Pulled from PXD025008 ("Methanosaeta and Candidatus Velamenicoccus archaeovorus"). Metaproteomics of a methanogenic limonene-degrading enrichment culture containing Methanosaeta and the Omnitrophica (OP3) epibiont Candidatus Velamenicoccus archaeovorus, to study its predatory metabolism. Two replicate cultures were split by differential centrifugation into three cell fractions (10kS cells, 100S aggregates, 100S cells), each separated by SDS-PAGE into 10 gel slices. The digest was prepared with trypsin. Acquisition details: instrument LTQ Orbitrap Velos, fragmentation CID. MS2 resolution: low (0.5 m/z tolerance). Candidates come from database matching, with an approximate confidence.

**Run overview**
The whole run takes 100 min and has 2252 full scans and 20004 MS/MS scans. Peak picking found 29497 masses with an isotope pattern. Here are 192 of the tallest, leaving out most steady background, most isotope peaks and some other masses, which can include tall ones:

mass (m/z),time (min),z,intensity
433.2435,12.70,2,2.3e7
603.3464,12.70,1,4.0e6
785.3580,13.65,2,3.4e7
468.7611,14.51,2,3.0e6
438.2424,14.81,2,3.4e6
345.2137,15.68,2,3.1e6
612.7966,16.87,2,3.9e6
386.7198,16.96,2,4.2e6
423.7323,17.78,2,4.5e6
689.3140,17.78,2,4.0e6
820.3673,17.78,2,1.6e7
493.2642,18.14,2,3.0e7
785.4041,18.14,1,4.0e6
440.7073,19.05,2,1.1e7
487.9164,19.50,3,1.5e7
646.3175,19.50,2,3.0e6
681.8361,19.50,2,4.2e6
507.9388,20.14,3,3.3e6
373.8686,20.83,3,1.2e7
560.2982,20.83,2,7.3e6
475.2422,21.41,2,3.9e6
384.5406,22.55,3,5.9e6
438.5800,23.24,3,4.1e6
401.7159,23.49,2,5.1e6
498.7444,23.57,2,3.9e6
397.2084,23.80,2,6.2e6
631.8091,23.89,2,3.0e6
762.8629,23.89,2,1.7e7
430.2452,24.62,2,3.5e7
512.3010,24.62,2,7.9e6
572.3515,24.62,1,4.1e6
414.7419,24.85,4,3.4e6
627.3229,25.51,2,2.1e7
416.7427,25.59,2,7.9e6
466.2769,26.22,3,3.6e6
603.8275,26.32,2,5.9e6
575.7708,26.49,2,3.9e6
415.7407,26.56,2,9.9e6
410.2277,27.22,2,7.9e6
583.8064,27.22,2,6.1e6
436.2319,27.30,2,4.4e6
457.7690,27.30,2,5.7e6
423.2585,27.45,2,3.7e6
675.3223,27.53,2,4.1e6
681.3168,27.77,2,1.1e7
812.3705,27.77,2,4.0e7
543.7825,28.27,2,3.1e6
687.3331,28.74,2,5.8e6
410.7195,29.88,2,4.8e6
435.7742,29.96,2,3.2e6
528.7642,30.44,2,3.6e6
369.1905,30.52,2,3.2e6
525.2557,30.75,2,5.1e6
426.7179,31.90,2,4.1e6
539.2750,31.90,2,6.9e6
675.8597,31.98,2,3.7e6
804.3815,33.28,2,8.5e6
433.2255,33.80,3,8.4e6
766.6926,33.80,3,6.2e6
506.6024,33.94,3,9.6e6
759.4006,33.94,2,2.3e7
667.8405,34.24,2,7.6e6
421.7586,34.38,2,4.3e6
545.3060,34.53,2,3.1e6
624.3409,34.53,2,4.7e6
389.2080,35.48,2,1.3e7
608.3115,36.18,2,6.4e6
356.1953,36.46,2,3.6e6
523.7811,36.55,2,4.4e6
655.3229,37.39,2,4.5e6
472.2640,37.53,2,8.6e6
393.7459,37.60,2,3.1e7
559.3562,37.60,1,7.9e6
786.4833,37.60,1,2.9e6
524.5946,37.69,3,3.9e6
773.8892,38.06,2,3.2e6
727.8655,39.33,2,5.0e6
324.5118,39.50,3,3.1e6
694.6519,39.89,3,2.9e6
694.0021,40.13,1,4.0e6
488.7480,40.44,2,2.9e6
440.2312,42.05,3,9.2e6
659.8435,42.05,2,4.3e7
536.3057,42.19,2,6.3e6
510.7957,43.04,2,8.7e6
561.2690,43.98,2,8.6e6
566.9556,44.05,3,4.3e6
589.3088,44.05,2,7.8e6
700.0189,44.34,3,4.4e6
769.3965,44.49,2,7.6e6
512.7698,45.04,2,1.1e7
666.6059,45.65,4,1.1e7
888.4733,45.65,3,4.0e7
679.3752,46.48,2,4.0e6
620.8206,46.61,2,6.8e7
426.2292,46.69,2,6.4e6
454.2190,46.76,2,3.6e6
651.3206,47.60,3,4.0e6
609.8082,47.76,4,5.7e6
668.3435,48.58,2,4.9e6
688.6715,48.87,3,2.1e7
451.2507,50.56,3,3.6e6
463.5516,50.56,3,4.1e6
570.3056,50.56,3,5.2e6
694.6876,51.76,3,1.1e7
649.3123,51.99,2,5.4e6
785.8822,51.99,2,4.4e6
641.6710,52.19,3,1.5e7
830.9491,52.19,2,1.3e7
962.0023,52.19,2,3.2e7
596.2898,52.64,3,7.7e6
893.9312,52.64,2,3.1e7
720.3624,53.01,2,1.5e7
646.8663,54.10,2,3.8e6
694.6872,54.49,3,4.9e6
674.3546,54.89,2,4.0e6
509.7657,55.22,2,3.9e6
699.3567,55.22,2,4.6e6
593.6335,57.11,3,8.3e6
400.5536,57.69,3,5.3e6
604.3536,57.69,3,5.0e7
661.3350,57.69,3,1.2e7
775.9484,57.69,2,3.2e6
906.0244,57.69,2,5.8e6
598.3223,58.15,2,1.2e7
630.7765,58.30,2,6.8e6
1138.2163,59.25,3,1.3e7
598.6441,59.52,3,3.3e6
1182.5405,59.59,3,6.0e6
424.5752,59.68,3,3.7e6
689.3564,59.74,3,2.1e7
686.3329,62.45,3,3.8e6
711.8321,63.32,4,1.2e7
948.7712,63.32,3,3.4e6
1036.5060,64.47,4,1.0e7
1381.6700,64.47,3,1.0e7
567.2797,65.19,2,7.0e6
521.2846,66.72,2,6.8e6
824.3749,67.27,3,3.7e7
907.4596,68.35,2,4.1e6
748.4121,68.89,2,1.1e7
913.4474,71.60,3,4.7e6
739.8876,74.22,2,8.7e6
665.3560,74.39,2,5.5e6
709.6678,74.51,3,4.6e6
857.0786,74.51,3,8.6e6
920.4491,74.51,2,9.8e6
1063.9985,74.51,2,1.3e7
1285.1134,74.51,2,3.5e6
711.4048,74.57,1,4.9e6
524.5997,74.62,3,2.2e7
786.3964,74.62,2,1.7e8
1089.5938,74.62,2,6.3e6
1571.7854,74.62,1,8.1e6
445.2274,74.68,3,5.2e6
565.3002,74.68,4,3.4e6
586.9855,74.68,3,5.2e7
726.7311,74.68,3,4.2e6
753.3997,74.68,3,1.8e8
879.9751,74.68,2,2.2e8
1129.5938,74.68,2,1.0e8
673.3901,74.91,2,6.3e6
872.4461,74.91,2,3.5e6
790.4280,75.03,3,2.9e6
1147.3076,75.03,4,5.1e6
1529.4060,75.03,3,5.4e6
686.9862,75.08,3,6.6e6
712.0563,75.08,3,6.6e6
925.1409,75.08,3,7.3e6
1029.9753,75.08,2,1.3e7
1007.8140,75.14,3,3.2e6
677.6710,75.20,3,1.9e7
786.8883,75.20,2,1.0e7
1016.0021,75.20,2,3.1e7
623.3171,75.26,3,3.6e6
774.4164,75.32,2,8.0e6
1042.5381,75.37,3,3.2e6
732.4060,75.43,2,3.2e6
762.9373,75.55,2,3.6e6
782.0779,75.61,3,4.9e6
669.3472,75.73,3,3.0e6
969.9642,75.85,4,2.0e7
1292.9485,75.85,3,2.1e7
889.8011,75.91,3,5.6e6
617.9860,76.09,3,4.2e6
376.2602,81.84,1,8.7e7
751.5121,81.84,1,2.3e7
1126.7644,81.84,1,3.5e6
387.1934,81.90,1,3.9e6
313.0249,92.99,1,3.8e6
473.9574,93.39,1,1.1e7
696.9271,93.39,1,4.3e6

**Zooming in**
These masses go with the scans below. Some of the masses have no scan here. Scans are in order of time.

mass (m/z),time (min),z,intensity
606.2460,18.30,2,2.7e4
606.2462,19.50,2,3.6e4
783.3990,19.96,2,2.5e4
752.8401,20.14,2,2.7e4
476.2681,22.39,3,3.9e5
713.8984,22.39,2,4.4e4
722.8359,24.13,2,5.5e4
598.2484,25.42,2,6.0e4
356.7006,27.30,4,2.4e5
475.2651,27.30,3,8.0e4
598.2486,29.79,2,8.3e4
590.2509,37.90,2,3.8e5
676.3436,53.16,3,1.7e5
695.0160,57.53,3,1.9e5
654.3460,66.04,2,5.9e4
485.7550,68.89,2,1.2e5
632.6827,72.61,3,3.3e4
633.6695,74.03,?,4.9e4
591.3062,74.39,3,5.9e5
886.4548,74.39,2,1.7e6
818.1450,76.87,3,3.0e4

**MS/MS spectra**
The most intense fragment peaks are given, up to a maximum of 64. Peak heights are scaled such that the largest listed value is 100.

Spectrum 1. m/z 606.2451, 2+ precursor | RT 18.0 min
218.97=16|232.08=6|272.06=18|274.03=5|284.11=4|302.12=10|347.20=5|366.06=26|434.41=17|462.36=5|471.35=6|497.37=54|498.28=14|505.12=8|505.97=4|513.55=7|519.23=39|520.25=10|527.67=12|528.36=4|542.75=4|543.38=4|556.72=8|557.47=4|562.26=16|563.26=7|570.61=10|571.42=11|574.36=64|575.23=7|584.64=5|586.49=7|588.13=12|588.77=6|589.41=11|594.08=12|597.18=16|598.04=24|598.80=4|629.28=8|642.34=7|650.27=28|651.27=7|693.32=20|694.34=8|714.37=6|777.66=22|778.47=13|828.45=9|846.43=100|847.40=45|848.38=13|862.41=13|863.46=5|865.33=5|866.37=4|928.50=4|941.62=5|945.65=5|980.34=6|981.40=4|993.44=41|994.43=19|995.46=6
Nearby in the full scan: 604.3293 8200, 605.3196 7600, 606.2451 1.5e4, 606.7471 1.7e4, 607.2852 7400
Annotated peaks: {"b2": 218.97, "y2": 232.08, "y3": 347.20, "b3": 366.06, "y9(2+)": 497.37, "y5": 519.23, "y5 iso1": 520.25, "b5": 562.26, "b5 iso1": 563.26, "p-18(2+)": 597.18, "y6": 650.27, "y6 iso1": 651.27, "b6": 693.32, "b6 iso1": 694.34, "y8-18": 828.45, "y8": 846.43, "y8 iso1": 847.40, "b8": 865.33, "b9": 980.34, "b9 iso1": 981.40, "y9": 993.44, "y9 iso1": 994.43}
Interpretation: AM(+15.99)M(+15.99)PVMGDDGR (confident)

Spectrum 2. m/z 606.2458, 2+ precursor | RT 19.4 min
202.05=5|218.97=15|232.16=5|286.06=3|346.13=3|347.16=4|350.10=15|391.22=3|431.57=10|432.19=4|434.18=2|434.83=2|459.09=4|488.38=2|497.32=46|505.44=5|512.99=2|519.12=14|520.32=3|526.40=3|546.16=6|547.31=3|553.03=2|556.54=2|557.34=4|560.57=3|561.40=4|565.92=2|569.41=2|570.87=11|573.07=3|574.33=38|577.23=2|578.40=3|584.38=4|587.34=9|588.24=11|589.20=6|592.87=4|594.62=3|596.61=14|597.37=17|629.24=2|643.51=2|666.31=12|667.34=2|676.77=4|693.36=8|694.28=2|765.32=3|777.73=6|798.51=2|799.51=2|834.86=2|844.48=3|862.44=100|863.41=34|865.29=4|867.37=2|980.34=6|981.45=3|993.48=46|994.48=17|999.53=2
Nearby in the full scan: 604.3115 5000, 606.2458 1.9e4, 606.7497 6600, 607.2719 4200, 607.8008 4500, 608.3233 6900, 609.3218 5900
The same precursor as scan 1. A modification may sit on another residue here, which would move the fragments between the two sites. The peaks in common include scan 1's b6, b8, b9, y2, y3, y5, y9 and y9(2+).
Annotated peaks: {"b2": 218.97, "y2": 232.16, "y3": 347.16, "b3": 350.10, "y8(2+)": 431.57, "y9(2+)": 497.32, "y5": 519.12, "y5 iso1": 520.32, "b5": 546.16, "y10(2+)": 570.87, "p-18(2+)": 597.37, "y6": 666.31, "y6 iso1": 667.34, "b6": 693.36, "b6 iso1": 694.28, "y7": 765.32, "y8-18": 844.48, "y8": 862.44, "y8 iso1": 863.41, "b8": 865.29, "b9": 980.34, "b9 iso1": 981.45, "y9": 993.48, "y9 iso1": 994.48}
Interpretation: AM(+15.99)MPVM(+15.99)GDDGR (confident)

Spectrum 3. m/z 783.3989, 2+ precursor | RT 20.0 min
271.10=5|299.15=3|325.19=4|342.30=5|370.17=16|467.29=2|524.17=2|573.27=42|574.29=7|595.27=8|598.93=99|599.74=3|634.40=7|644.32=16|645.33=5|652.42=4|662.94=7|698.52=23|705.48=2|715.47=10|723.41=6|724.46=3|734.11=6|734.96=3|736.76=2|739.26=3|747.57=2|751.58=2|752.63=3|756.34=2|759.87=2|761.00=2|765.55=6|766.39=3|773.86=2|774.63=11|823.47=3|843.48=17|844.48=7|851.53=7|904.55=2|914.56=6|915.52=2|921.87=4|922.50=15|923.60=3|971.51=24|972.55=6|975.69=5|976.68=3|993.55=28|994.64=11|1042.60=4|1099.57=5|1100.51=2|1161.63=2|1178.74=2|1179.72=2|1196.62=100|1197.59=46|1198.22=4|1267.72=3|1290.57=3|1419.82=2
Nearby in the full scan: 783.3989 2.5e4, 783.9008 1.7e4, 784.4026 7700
Annotated peaks: {"b4": 299.15, "a5": 342.30, "b5": 370.17, "b6": 467.29, "y5": 573.27, "y5 iso1": 574.29, "b8": 595.27, "y14(2+)": 598.93, "y6": 644.32, "y6 iso1": 645.33, "b9": 652.42, "y16(2+)": 662.94, "y17(2+)": 698.52, "b10-18": 705.48, "y7": 715.47, "b10": 723.41, "b10 iso1": 724.46, "p-18(2+)": 774.63, "a12": 823.47, "y9": 843.48, "y9 iso1": 844.48, "b12": 851.53, "b13-18": 904.55, "y10": 914.56, "y10 iso1": 915.52, "b13": 922.50, "b13 iso1": 923.60, "y11": 971.51, "y11 iso1": 972.55, "b14": 993.55, "b14 iso1": 994.64, "y12": 1042.60, "y13": 1099.57, "y13 iso1": 1100.51, "b16": 1161.63, "y14": 1196.62, "y14 iso1": 1197.59, "y15": 1267.72, "b17": 1290.57, "b18": 1419.82}
Interpretation: VAAGAPGAGAGAAAPAEEK (confident)

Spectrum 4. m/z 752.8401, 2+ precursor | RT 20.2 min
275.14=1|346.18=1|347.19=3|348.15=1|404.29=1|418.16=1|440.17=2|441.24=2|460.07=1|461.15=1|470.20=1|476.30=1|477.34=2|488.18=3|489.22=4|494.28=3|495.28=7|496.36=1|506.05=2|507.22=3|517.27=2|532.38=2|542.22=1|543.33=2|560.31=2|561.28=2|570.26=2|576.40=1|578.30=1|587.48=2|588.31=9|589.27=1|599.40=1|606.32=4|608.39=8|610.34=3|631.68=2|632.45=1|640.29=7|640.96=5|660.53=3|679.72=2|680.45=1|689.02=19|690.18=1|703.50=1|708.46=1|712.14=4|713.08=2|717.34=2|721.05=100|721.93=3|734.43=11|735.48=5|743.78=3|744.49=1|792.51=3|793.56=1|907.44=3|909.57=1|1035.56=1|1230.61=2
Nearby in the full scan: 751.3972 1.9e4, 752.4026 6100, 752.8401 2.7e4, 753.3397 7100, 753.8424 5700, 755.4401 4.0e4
Annotated peaks: none
Interpretation: no confident match

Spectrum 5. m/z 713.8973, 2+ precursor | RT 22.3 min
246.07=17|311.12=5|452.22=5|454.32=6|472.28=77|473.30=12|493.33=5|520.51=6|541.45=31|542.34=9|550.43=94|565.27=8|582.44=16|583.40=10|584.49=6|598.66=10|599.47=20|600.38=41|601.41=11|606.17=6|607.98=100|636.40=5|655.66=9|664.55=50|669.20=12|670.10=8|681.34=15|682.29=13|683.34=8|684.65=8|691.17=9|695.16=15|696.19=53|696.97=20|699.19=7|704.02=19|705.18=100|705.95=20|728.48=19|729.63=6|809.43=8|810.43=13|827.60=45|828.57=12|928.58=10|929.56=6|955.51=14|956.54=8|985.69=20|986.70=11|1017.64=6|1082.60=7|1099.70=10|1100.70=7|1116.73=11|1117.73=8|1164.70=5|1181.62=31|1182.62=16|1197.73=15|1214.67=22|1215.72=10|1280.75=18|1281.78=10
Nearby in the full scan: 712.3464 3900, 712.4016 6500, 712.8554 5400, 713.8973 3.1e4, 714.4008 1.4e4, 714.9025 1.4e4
Annotated peaks: {"y2": 246.07, "y4-18": 454.32, "y4": 472.28, "y4 iso1": 473.30, "y9(2+)": 493.33, "y10-18(2+)": 541.45, "y10(2+)": 550.43, "y5 or b6": 600.38, "y11(2+)": 607.98, "y12(2+)": 664.55, "b7-18": 681.34, "p-18(2+)": 705.18, "y6": 728.48, "y6 iso1": 729.63, "b8-17": 810.43, "y7": 827.60, "y7 iso1": 828.57, "y8": 928.58, "y8 iso1": 929.56, "b9": 955.51, "b9 iso1": 956.54, "y9": 985.69, "y9 iso1": 986.70, "y10-17": 1082.60, "y10": 1099.70, "y10 iso1": 1100.70, "b11-17": 1164.70, "b11": 1181.62, "b11 iso1": 1182.62, "y11-17": 1197.73, "y11": 1214.67, "y11 iso1": 1215.72, "b12": 1280.75, "b12 iso1": 1281.78}
Interpretation: VLDNGTVQKPEVK (confident)

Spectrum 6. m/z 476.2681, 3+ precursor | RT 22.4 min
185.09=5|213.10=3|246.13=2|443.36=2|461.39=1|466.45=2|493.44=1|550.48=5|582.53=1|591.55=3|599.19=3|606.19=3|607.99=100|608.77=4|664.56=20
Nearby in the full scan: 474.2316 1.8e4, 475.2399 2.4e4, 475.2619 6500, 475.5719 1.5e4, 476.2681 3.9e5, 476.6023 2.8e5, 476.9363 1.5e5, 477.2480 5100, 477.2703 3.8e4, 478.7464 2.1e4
Same neutral mass as scan 5, at another charge and at about the same time. The peaks in common include that scan's y10(2+), y11(2+) and y12(2+).
Annotated peaks: {"a2": 185.09, "b2": 213.10, "y10(2+)": 550.48, "b11(2+)": 591.55, "y11(2+)": 607.99, "y12(2+)": 664.56}
Interpretation: VLDNGTVQKPEVK (probable)

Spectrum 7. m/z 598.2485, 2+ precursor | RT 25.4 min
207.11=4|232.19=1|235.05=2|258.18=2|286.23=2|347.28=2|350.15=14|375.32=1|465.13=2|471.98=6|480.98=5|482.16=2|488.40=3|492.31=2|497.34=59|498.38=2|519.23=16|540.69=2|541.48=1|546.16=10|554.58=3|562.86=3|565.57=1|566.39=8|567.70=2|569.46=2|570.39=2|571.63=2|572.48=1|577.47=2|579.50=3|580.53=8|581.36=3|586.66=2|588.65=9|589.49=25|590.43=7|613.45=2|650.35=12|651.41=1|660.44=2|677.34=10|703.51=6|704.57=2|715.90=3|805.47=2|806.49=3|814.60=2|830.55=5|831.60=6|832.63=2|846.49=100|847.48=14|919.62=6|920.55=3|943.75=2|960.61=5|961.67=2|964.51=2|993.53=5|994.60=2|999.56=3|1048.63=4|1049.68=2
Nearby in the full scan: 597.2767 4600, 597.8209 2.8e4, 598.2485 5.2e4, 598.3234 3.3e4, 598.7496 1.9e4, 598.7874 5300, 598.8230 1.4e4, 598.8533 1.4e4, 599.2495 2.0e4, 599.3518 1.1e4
Relative to scan 1, this peptide measures about 15.99 Da lighter. Shared peaks include that scan's y2, y5, y6, y8, y9 and y9(2+). Moved by the same mass: scan 1's b3 to 350.15, b5 to 546.16, b6 to 677.34.
Annotated peaks: {"y2": 232.19, "b3": 350.15, "y9(2+)": 497.34, "y5": 519.23, "b5": 546.16, "y10(2+)": 562.86, "p-18(2+)": 589.49, "y6": 650.35, "y6 iso1": 651.41, "b6": 677.34, "y8": 846.49, "y8 iso1": 847.48, "y9": 993.53, "y9 iso1": 994.60}
Interpretation: AMM(+15.99)PVMGDDGR (confident)

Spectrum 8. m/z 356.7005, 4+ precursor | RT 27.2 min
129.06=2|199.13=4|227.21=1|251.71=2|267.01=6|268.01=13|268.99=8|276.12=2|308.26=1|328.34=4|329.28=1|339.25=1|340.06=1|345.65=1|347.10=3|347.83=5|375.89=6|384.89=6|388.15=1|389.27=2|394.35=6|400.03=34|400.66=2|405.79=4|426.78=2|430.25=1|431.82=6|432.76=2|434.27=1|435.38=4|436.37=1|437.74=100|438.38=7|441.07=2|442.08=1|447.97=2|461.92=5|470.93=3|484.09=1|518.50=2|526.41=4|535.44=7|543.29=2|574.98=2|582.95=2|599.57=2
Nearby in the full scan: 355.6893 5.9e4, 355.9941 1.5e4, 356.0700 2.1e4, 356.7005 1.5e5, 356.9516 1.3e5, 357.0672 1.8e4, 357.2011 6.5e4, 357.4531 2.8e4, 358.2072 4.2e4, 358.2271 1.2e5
Annotated peaks: {"a2": 199.13, "y10(3+)": 400.03, "y11(3+)": 437.74, "y8(2+)": 470.93, "y9(2+)": 535.44}
Interpretation: LLKEGDEHLIEK (confident)

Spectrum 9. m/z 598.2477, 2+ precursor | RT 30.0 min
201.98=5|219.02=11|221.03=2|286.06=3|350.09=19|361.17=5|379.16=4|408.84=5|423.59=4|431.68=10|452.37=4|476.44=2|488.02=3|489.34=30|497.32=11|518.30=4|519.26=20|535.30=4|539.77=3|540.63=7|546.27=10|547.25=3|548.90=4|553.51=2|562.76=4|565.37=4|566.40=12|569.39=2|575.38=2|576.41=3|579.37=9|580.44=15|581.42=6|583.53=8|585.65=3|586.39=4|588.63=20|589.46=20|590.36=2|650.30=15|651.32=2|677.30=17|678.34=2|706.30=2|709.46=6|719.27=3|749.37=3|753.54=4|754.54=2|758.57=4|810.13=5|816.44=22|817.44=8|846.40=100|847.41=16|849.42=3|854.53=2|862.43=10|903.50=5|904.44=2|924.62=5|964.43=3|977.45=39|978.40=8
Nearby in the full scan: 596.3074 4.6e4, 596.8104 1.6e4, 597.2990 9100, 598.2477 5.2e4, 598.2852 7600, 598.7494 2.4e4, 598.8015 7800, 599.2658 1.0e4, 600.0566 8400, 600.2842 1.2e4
Same precursor as scan 7, but 5 min later. A modification may sit on another residue here, which would move the fragments between the two sites. Shared peaks include scan 7's b3, b5, b6, y5, y6, y8 and y10(2+).
Annotated peaks: {"b2": 219.02, "b3": 350.09, "y9(2+)": 489.34, "a5": 518.30, "y5": 519.26, "b5": 546.27, "b5 iso1": 547.25, "y10(2+)": 562.76, "y6": 650.30, "y6 iso1": 651.32, "b6": 677.30, "b6 iso1": 678.34, "a7": 706.30, "y7": 749.37, "y8": 846.40, "y8 iso1": 847.41, "b8": 849.42, "b9": 964.43, "y9": 977.45, "y9 iso1": 978.40}
Interpretation: AM(+15.99)MPVMGDDGR (confident)

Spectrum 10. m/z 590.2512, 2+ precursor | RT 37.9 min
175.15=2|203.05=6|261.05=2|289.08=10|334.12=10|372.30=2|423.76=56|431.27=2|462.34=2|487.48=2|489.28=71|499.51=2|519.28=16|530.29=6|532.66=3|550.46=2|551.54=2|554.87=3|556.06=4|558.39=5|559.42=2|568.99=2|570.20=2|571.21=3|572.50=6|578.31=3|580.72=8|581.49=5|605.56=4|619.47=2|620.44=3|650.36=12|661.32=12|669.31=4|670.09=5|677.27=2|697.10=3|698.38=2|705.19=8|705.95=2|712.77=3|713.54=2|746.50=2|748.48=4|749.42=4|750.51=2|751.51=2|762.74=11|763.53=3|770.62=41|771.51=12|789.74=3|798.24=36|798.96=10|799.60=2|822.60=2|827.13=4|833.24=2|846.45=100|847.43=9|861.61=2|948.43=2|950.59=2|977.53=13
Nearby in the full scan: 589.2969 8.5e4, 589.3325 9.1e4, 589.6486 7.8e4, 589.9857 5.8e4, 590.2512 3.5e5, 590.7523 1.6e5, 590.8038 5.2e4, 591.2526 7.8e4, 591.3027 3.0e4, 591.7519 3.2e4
Compared with scan 9, this peptide measures about 15.99 Da lighter. Recurring here: scan 9's y5, y6, y7, y8, y9 and y9(2+). Moved by the same mass: that scan's b2 to 203.05, b3 to 334.12, b5 to 530.29, b6 to 661.32, b8 to 833.24.
Annotated peaks: {"b2": 203.05, "b3": 334.12, "y8(2+)": 423.76, "b4": 431.27, "y4": 462.34, "y9(2+)": 489.28, "y5": 519.28, "b5": 530.29, "y10(2+)": 554.87, "y6": 650.36, "b6": 661.32, "y7": 749.42, "y7 iso1": 750.51, "b8": 833.24, "y8": 846.45, "y8 iso1": 847.43, "b9": 948.43, "y9": 977.53}
Interpretation: AMMPVMGDDGR (confident)

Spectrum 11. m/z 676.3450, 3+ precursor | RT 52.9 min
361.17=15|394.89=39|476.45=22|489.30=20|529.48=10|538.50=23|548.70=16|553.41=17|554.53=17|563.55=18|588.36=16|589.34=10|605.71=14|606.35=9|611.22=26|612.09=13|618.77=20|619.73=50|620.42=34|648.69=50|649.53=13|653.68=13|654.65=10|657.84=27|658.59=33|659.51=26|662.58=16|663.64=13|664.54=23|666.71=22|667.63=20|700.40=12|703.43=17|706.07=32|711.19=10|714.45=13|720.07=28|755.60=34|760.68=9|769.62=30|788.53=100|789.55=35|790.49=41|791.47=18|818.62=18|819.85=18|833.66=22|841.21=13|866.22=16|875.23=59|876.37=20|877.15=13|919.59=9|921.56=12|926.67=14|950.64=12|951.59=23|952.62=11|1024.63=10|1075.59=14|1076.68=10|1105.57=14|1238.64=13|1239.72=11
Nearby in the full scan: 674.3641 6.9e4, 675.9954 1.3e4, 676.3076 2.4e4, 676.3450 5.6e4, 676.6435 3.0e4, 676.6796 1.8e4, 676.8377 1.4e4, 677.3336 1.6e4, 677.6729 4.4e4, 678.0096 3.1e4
Annotated peaks: none
Interpretation: not identified

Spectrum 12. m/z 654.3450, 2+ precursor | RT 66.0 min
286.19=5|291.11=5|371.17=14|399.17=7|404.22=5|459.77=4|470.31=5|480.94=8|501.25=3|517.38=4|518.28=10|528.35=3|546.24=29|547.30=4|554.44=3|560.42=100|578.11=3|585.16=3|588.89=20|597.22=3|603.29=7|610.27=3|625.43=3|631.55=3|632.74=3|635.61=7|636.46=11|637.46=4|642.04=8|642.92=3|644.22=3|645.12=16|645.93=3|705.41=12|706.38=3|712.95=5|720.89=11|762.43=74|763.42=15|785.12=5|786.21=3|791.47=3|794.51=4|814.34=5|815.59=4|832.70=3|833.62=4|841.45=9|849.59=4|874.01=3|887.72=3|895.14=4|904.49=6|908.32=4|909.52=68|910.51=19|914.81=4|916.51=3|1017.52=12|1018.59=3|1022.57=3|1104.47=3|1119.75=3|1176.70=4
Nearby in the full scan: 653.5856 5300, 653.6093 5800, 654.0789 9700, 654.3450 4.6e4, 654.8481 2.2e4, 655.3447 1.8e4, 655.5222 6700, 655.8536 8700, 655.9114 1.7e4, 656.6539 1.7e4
Annotated peaks: {"b3": 286.19, "y3": 291.11, "a4": 371.17, "b4": 399.17, "y4": 404.22, "y5": 517.38, "a5": 518.28, "b5-18": 528.35, "b5": 546.24, "b5 iso1": 547.30, "y11(2+)": 560.42, "y12(2+)": 588.89, "b6": 603.29, "p-18(2+)": 645.12, "y7": 705.41, "y7 iso1": 706.38, "y8": 762.43, "y8 iso1": 763.42, "b8": 791.47, "b9": 904.49, "y9": 909.52, "y9 iso1": 910.51, "b10": 1017.52, "b10 iso1": 1018.59, "y10": 1022.57, "b11": 1104.47, "y11": 1119.75, "y12": 1176.70}
Interpretation: MGPIFGGMLLSGK (confident)

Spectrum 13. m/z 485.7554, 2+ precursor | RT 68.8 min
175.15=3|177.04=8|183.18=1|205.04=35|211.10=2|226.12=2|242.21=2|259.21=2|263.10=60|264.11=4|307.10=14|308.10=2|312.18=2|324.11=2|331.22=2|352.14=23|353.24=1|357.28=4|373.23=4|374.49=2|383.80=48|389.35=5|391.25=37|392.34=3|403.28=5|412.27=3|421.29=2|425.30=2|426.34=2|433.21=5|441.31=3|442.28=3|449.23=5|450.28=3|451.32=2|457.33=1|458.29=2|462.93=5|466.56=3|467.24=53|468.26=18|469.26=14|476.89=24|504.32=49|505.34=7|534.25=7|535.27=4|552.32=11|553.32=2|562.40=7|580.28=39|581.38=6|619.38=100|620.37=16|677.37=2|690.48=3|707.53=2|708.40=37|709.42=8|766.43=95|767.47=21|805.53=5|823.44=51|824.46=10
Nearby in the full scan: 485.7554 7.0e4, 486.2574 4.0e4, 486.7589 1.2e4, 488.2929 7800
Annotated peaks: {"a2": 177.04, "b2": 205.04, "y2": 263.10, "b3": 352.14, "b3 iso1": 353.24, "y3-18": 373.23, "y6(2+)": 383.80, "y3": 391.25, "y3 iso1": 392.34, "y7(2+)": 412.27, "b4-18": 449.23, "b4": 467.24, "b4 iso1": 468.26, "p-18(2+)": 476.89, "y4": 504.32, "y4 iso1": 505.34, "a5": 552.32, "b5-18": 562.40, "b5": 580.28, "b5 iso1": 581.38, "y5": 619.38, "y5 iso1": 620.37, "b6-18": 690.48, "b6": 708.40, "b6 iso1": 709.42, "y6": 766.43, "y6 iso1": 767.47, "y7": 823.44, "y7 iso1": 824.46}
Interpretation: FGFDLKPF (confident)

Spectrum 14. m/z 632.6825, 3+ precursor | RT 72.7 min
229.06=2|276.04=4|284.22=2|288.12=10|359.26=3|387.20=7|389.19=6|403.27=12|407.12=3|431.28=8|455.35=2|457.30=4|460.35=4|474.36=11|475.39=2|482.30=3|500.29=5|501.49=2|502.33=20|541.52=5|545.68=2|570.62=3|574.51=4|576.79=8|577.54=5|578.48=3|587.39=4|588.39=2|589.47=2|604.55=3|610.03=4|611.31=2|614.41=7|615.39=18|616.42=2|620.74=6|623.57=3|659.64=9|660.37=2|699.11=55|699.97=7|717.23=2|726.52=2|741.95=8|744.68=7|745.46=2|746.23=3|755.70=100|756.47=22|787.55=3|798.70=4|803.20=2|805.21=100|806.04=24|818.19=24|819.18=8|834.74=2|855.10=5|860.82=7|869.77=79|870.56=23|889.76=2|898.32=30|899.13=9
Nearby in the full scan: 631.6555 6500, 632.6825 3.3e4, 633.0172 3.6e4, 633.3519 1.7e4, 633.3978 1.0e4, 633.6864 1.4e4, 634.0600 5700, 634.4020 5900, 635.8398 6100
Annotated peaks: {"b3": 288.12, "b4": 387.20, "b5-18": 482.30, "b5": 500.29, "y12(2+)": 699.11, "y13(2+)": 755.70, "y7": 787.55, "y14(2+)": 805.21, "y15(2+)": 869.77, "y16(2+)": 898.32}
Interpretation: TGEVLMLAYMNVVSIKK (confident)

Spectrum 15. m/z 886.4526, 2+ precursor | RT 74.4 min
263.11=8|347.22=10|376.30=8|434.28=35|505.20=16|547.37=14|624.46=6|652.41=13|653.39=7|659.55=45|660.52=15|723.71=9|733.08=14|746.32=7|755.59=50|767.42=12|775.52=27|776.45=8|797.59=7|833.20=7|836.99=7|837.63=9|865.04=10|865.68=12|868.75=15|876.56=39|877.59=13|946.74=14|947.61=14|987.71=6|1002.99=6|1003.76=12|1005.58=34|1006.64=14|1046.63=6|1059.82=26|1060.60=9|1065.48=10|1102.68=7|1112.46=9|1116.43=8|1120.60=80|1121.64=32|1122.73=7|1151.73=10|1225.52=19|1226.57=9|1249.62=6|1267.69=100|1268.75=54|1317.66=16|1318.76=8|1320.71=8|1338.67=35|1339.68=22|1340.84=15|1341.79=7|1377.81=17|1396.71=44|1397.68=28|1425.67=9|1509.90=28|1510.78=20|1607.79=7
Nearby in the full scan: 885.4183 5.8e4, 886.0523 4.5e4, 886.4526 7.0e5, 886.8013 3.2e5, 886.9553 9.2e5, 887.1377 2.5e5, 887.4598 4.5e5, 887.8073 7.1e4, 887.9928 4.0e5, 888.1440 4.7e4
Annotated peaks: {"b2": 263.11, "y3": 347.22, "b3": 376.30, "y4": 434.28, "b4": 505.20, "y5": 547.37, "a5": 624.46, "b5": 652.41, "b5 iso1": 653.39, "y13-18(2+)": 746.32, "y13(2+)": 755.59, "b6": 767.42, "y7": 775.52, "y7 iso1": 776.45, "y14(2+)": 836.99, "y8": 876.56, "y9-18": 987.71, "y9": 1005.58, "y9 iso1": 1006.64, "y10-18": 1102.68, "b9": 1112.46, "y10": 1120.60, "y10 iso1": 1121.64, "b10": 1225.52, "b10 iso1": 1226.57, "y11-18": 1249.62, "y11": 1267.69, "y11 iso1": 1268.75, "b11-18": 1320.71, "b11": 1338.67, "b11 iso1": 1339.68, "y12": 1396.71, "y12 iso1": 1397.68, "b12": 1425.67, "y13": 1509.90, "y13 iso1": 1510.78, "b14-18": 1607.79}
Interpretation: VYLEFDETDLLSSIK (confident)

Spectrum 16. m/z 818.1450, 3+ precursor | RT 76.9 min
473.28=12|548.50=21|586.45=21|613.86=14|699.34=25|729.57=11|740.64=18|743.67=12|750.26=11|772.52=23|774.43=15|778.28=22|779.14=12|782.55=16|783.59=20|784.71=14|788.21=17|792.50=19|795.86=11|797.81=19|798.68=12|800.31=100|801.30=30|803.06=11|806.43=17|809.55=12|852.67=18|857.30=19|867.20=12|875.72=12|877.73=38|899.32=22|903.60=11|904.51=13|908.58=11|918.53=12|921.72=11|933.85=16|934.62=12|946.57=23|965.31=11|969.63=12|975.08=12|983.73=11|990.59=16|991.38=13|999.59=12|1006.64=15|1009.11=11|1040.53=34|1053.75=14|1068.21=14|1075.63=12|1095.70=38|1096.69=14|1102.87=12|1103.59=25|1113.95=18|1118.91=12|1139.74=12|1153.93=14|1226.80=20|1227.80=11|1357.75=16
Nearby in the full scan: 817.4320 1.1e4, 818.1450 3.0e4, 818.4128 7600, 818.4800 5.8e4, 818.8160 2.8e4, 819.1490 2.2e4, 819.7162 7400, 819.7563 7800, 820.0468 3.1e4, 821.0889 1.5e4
Annotated peaks: {"y4": 473.28, "y5": 586.45, "y11(2+) or b11(2+)": 613.86, "y6": 699.34, "b7": 740.64, "y15(2+)": 857.30, "b16(2+)": 877.73, "y16(2+)": 921.72, "b18(2+) or y18-18(2+)": 990.59, "y18(2+)": 999.59, "b19(2+)": 1040.53, "b20(2+)": 1075.63, "y10": 1095.70, "y10 iso1": 1096.69, "y20(2+)": 1113.95, "b21(2+)": 1139.74, "y11 or b11": 1226.80, "b12": 1357.75}
Interpretation: LIDIGVEPYLLMPSLVLIVAQR (probable)

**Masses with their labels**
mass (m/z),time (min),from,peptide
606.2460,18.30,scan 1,AM(+15.99)M(+15.99)PVMGDDGR
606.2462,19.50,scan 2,AM(+15.99)MPVM(+15.99)GDDGR
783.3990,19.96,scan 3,VAAGAPGAGAGAAAPAEEK
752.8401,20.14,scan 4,unlabelled
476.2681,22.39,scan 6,VLDNGTVQKPEVK
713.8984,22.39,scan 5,VLDNGTVQKPEVK
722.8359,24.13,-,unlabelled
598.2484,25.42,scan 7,AMM(+15.99)PVMGDDGR
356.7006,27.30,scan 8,LLKEGDEHLIEK
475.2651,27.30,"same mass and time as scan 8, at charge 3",LLKEGDEHLIEK
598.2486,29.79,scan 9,AM(+15.99)MPVMGDDGR
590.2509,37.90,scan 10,AMMPVMGDDGR
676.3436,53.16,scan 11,unlabelled
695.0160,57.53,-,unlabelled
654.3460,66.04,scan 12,MGPIFGGMLLSGK
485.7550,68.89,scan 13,FGFDLKPF
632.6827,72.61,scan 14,TGEVLMLAYMNVVSIKK
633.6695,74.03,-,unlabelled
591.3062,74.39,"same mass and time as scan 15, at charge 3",VYLEFDETDLLSSIK
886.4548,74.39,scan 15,VYLEFDETDLLSSIK
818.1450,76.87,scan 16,LIDIGVEPYLLMPSLVLIVAQR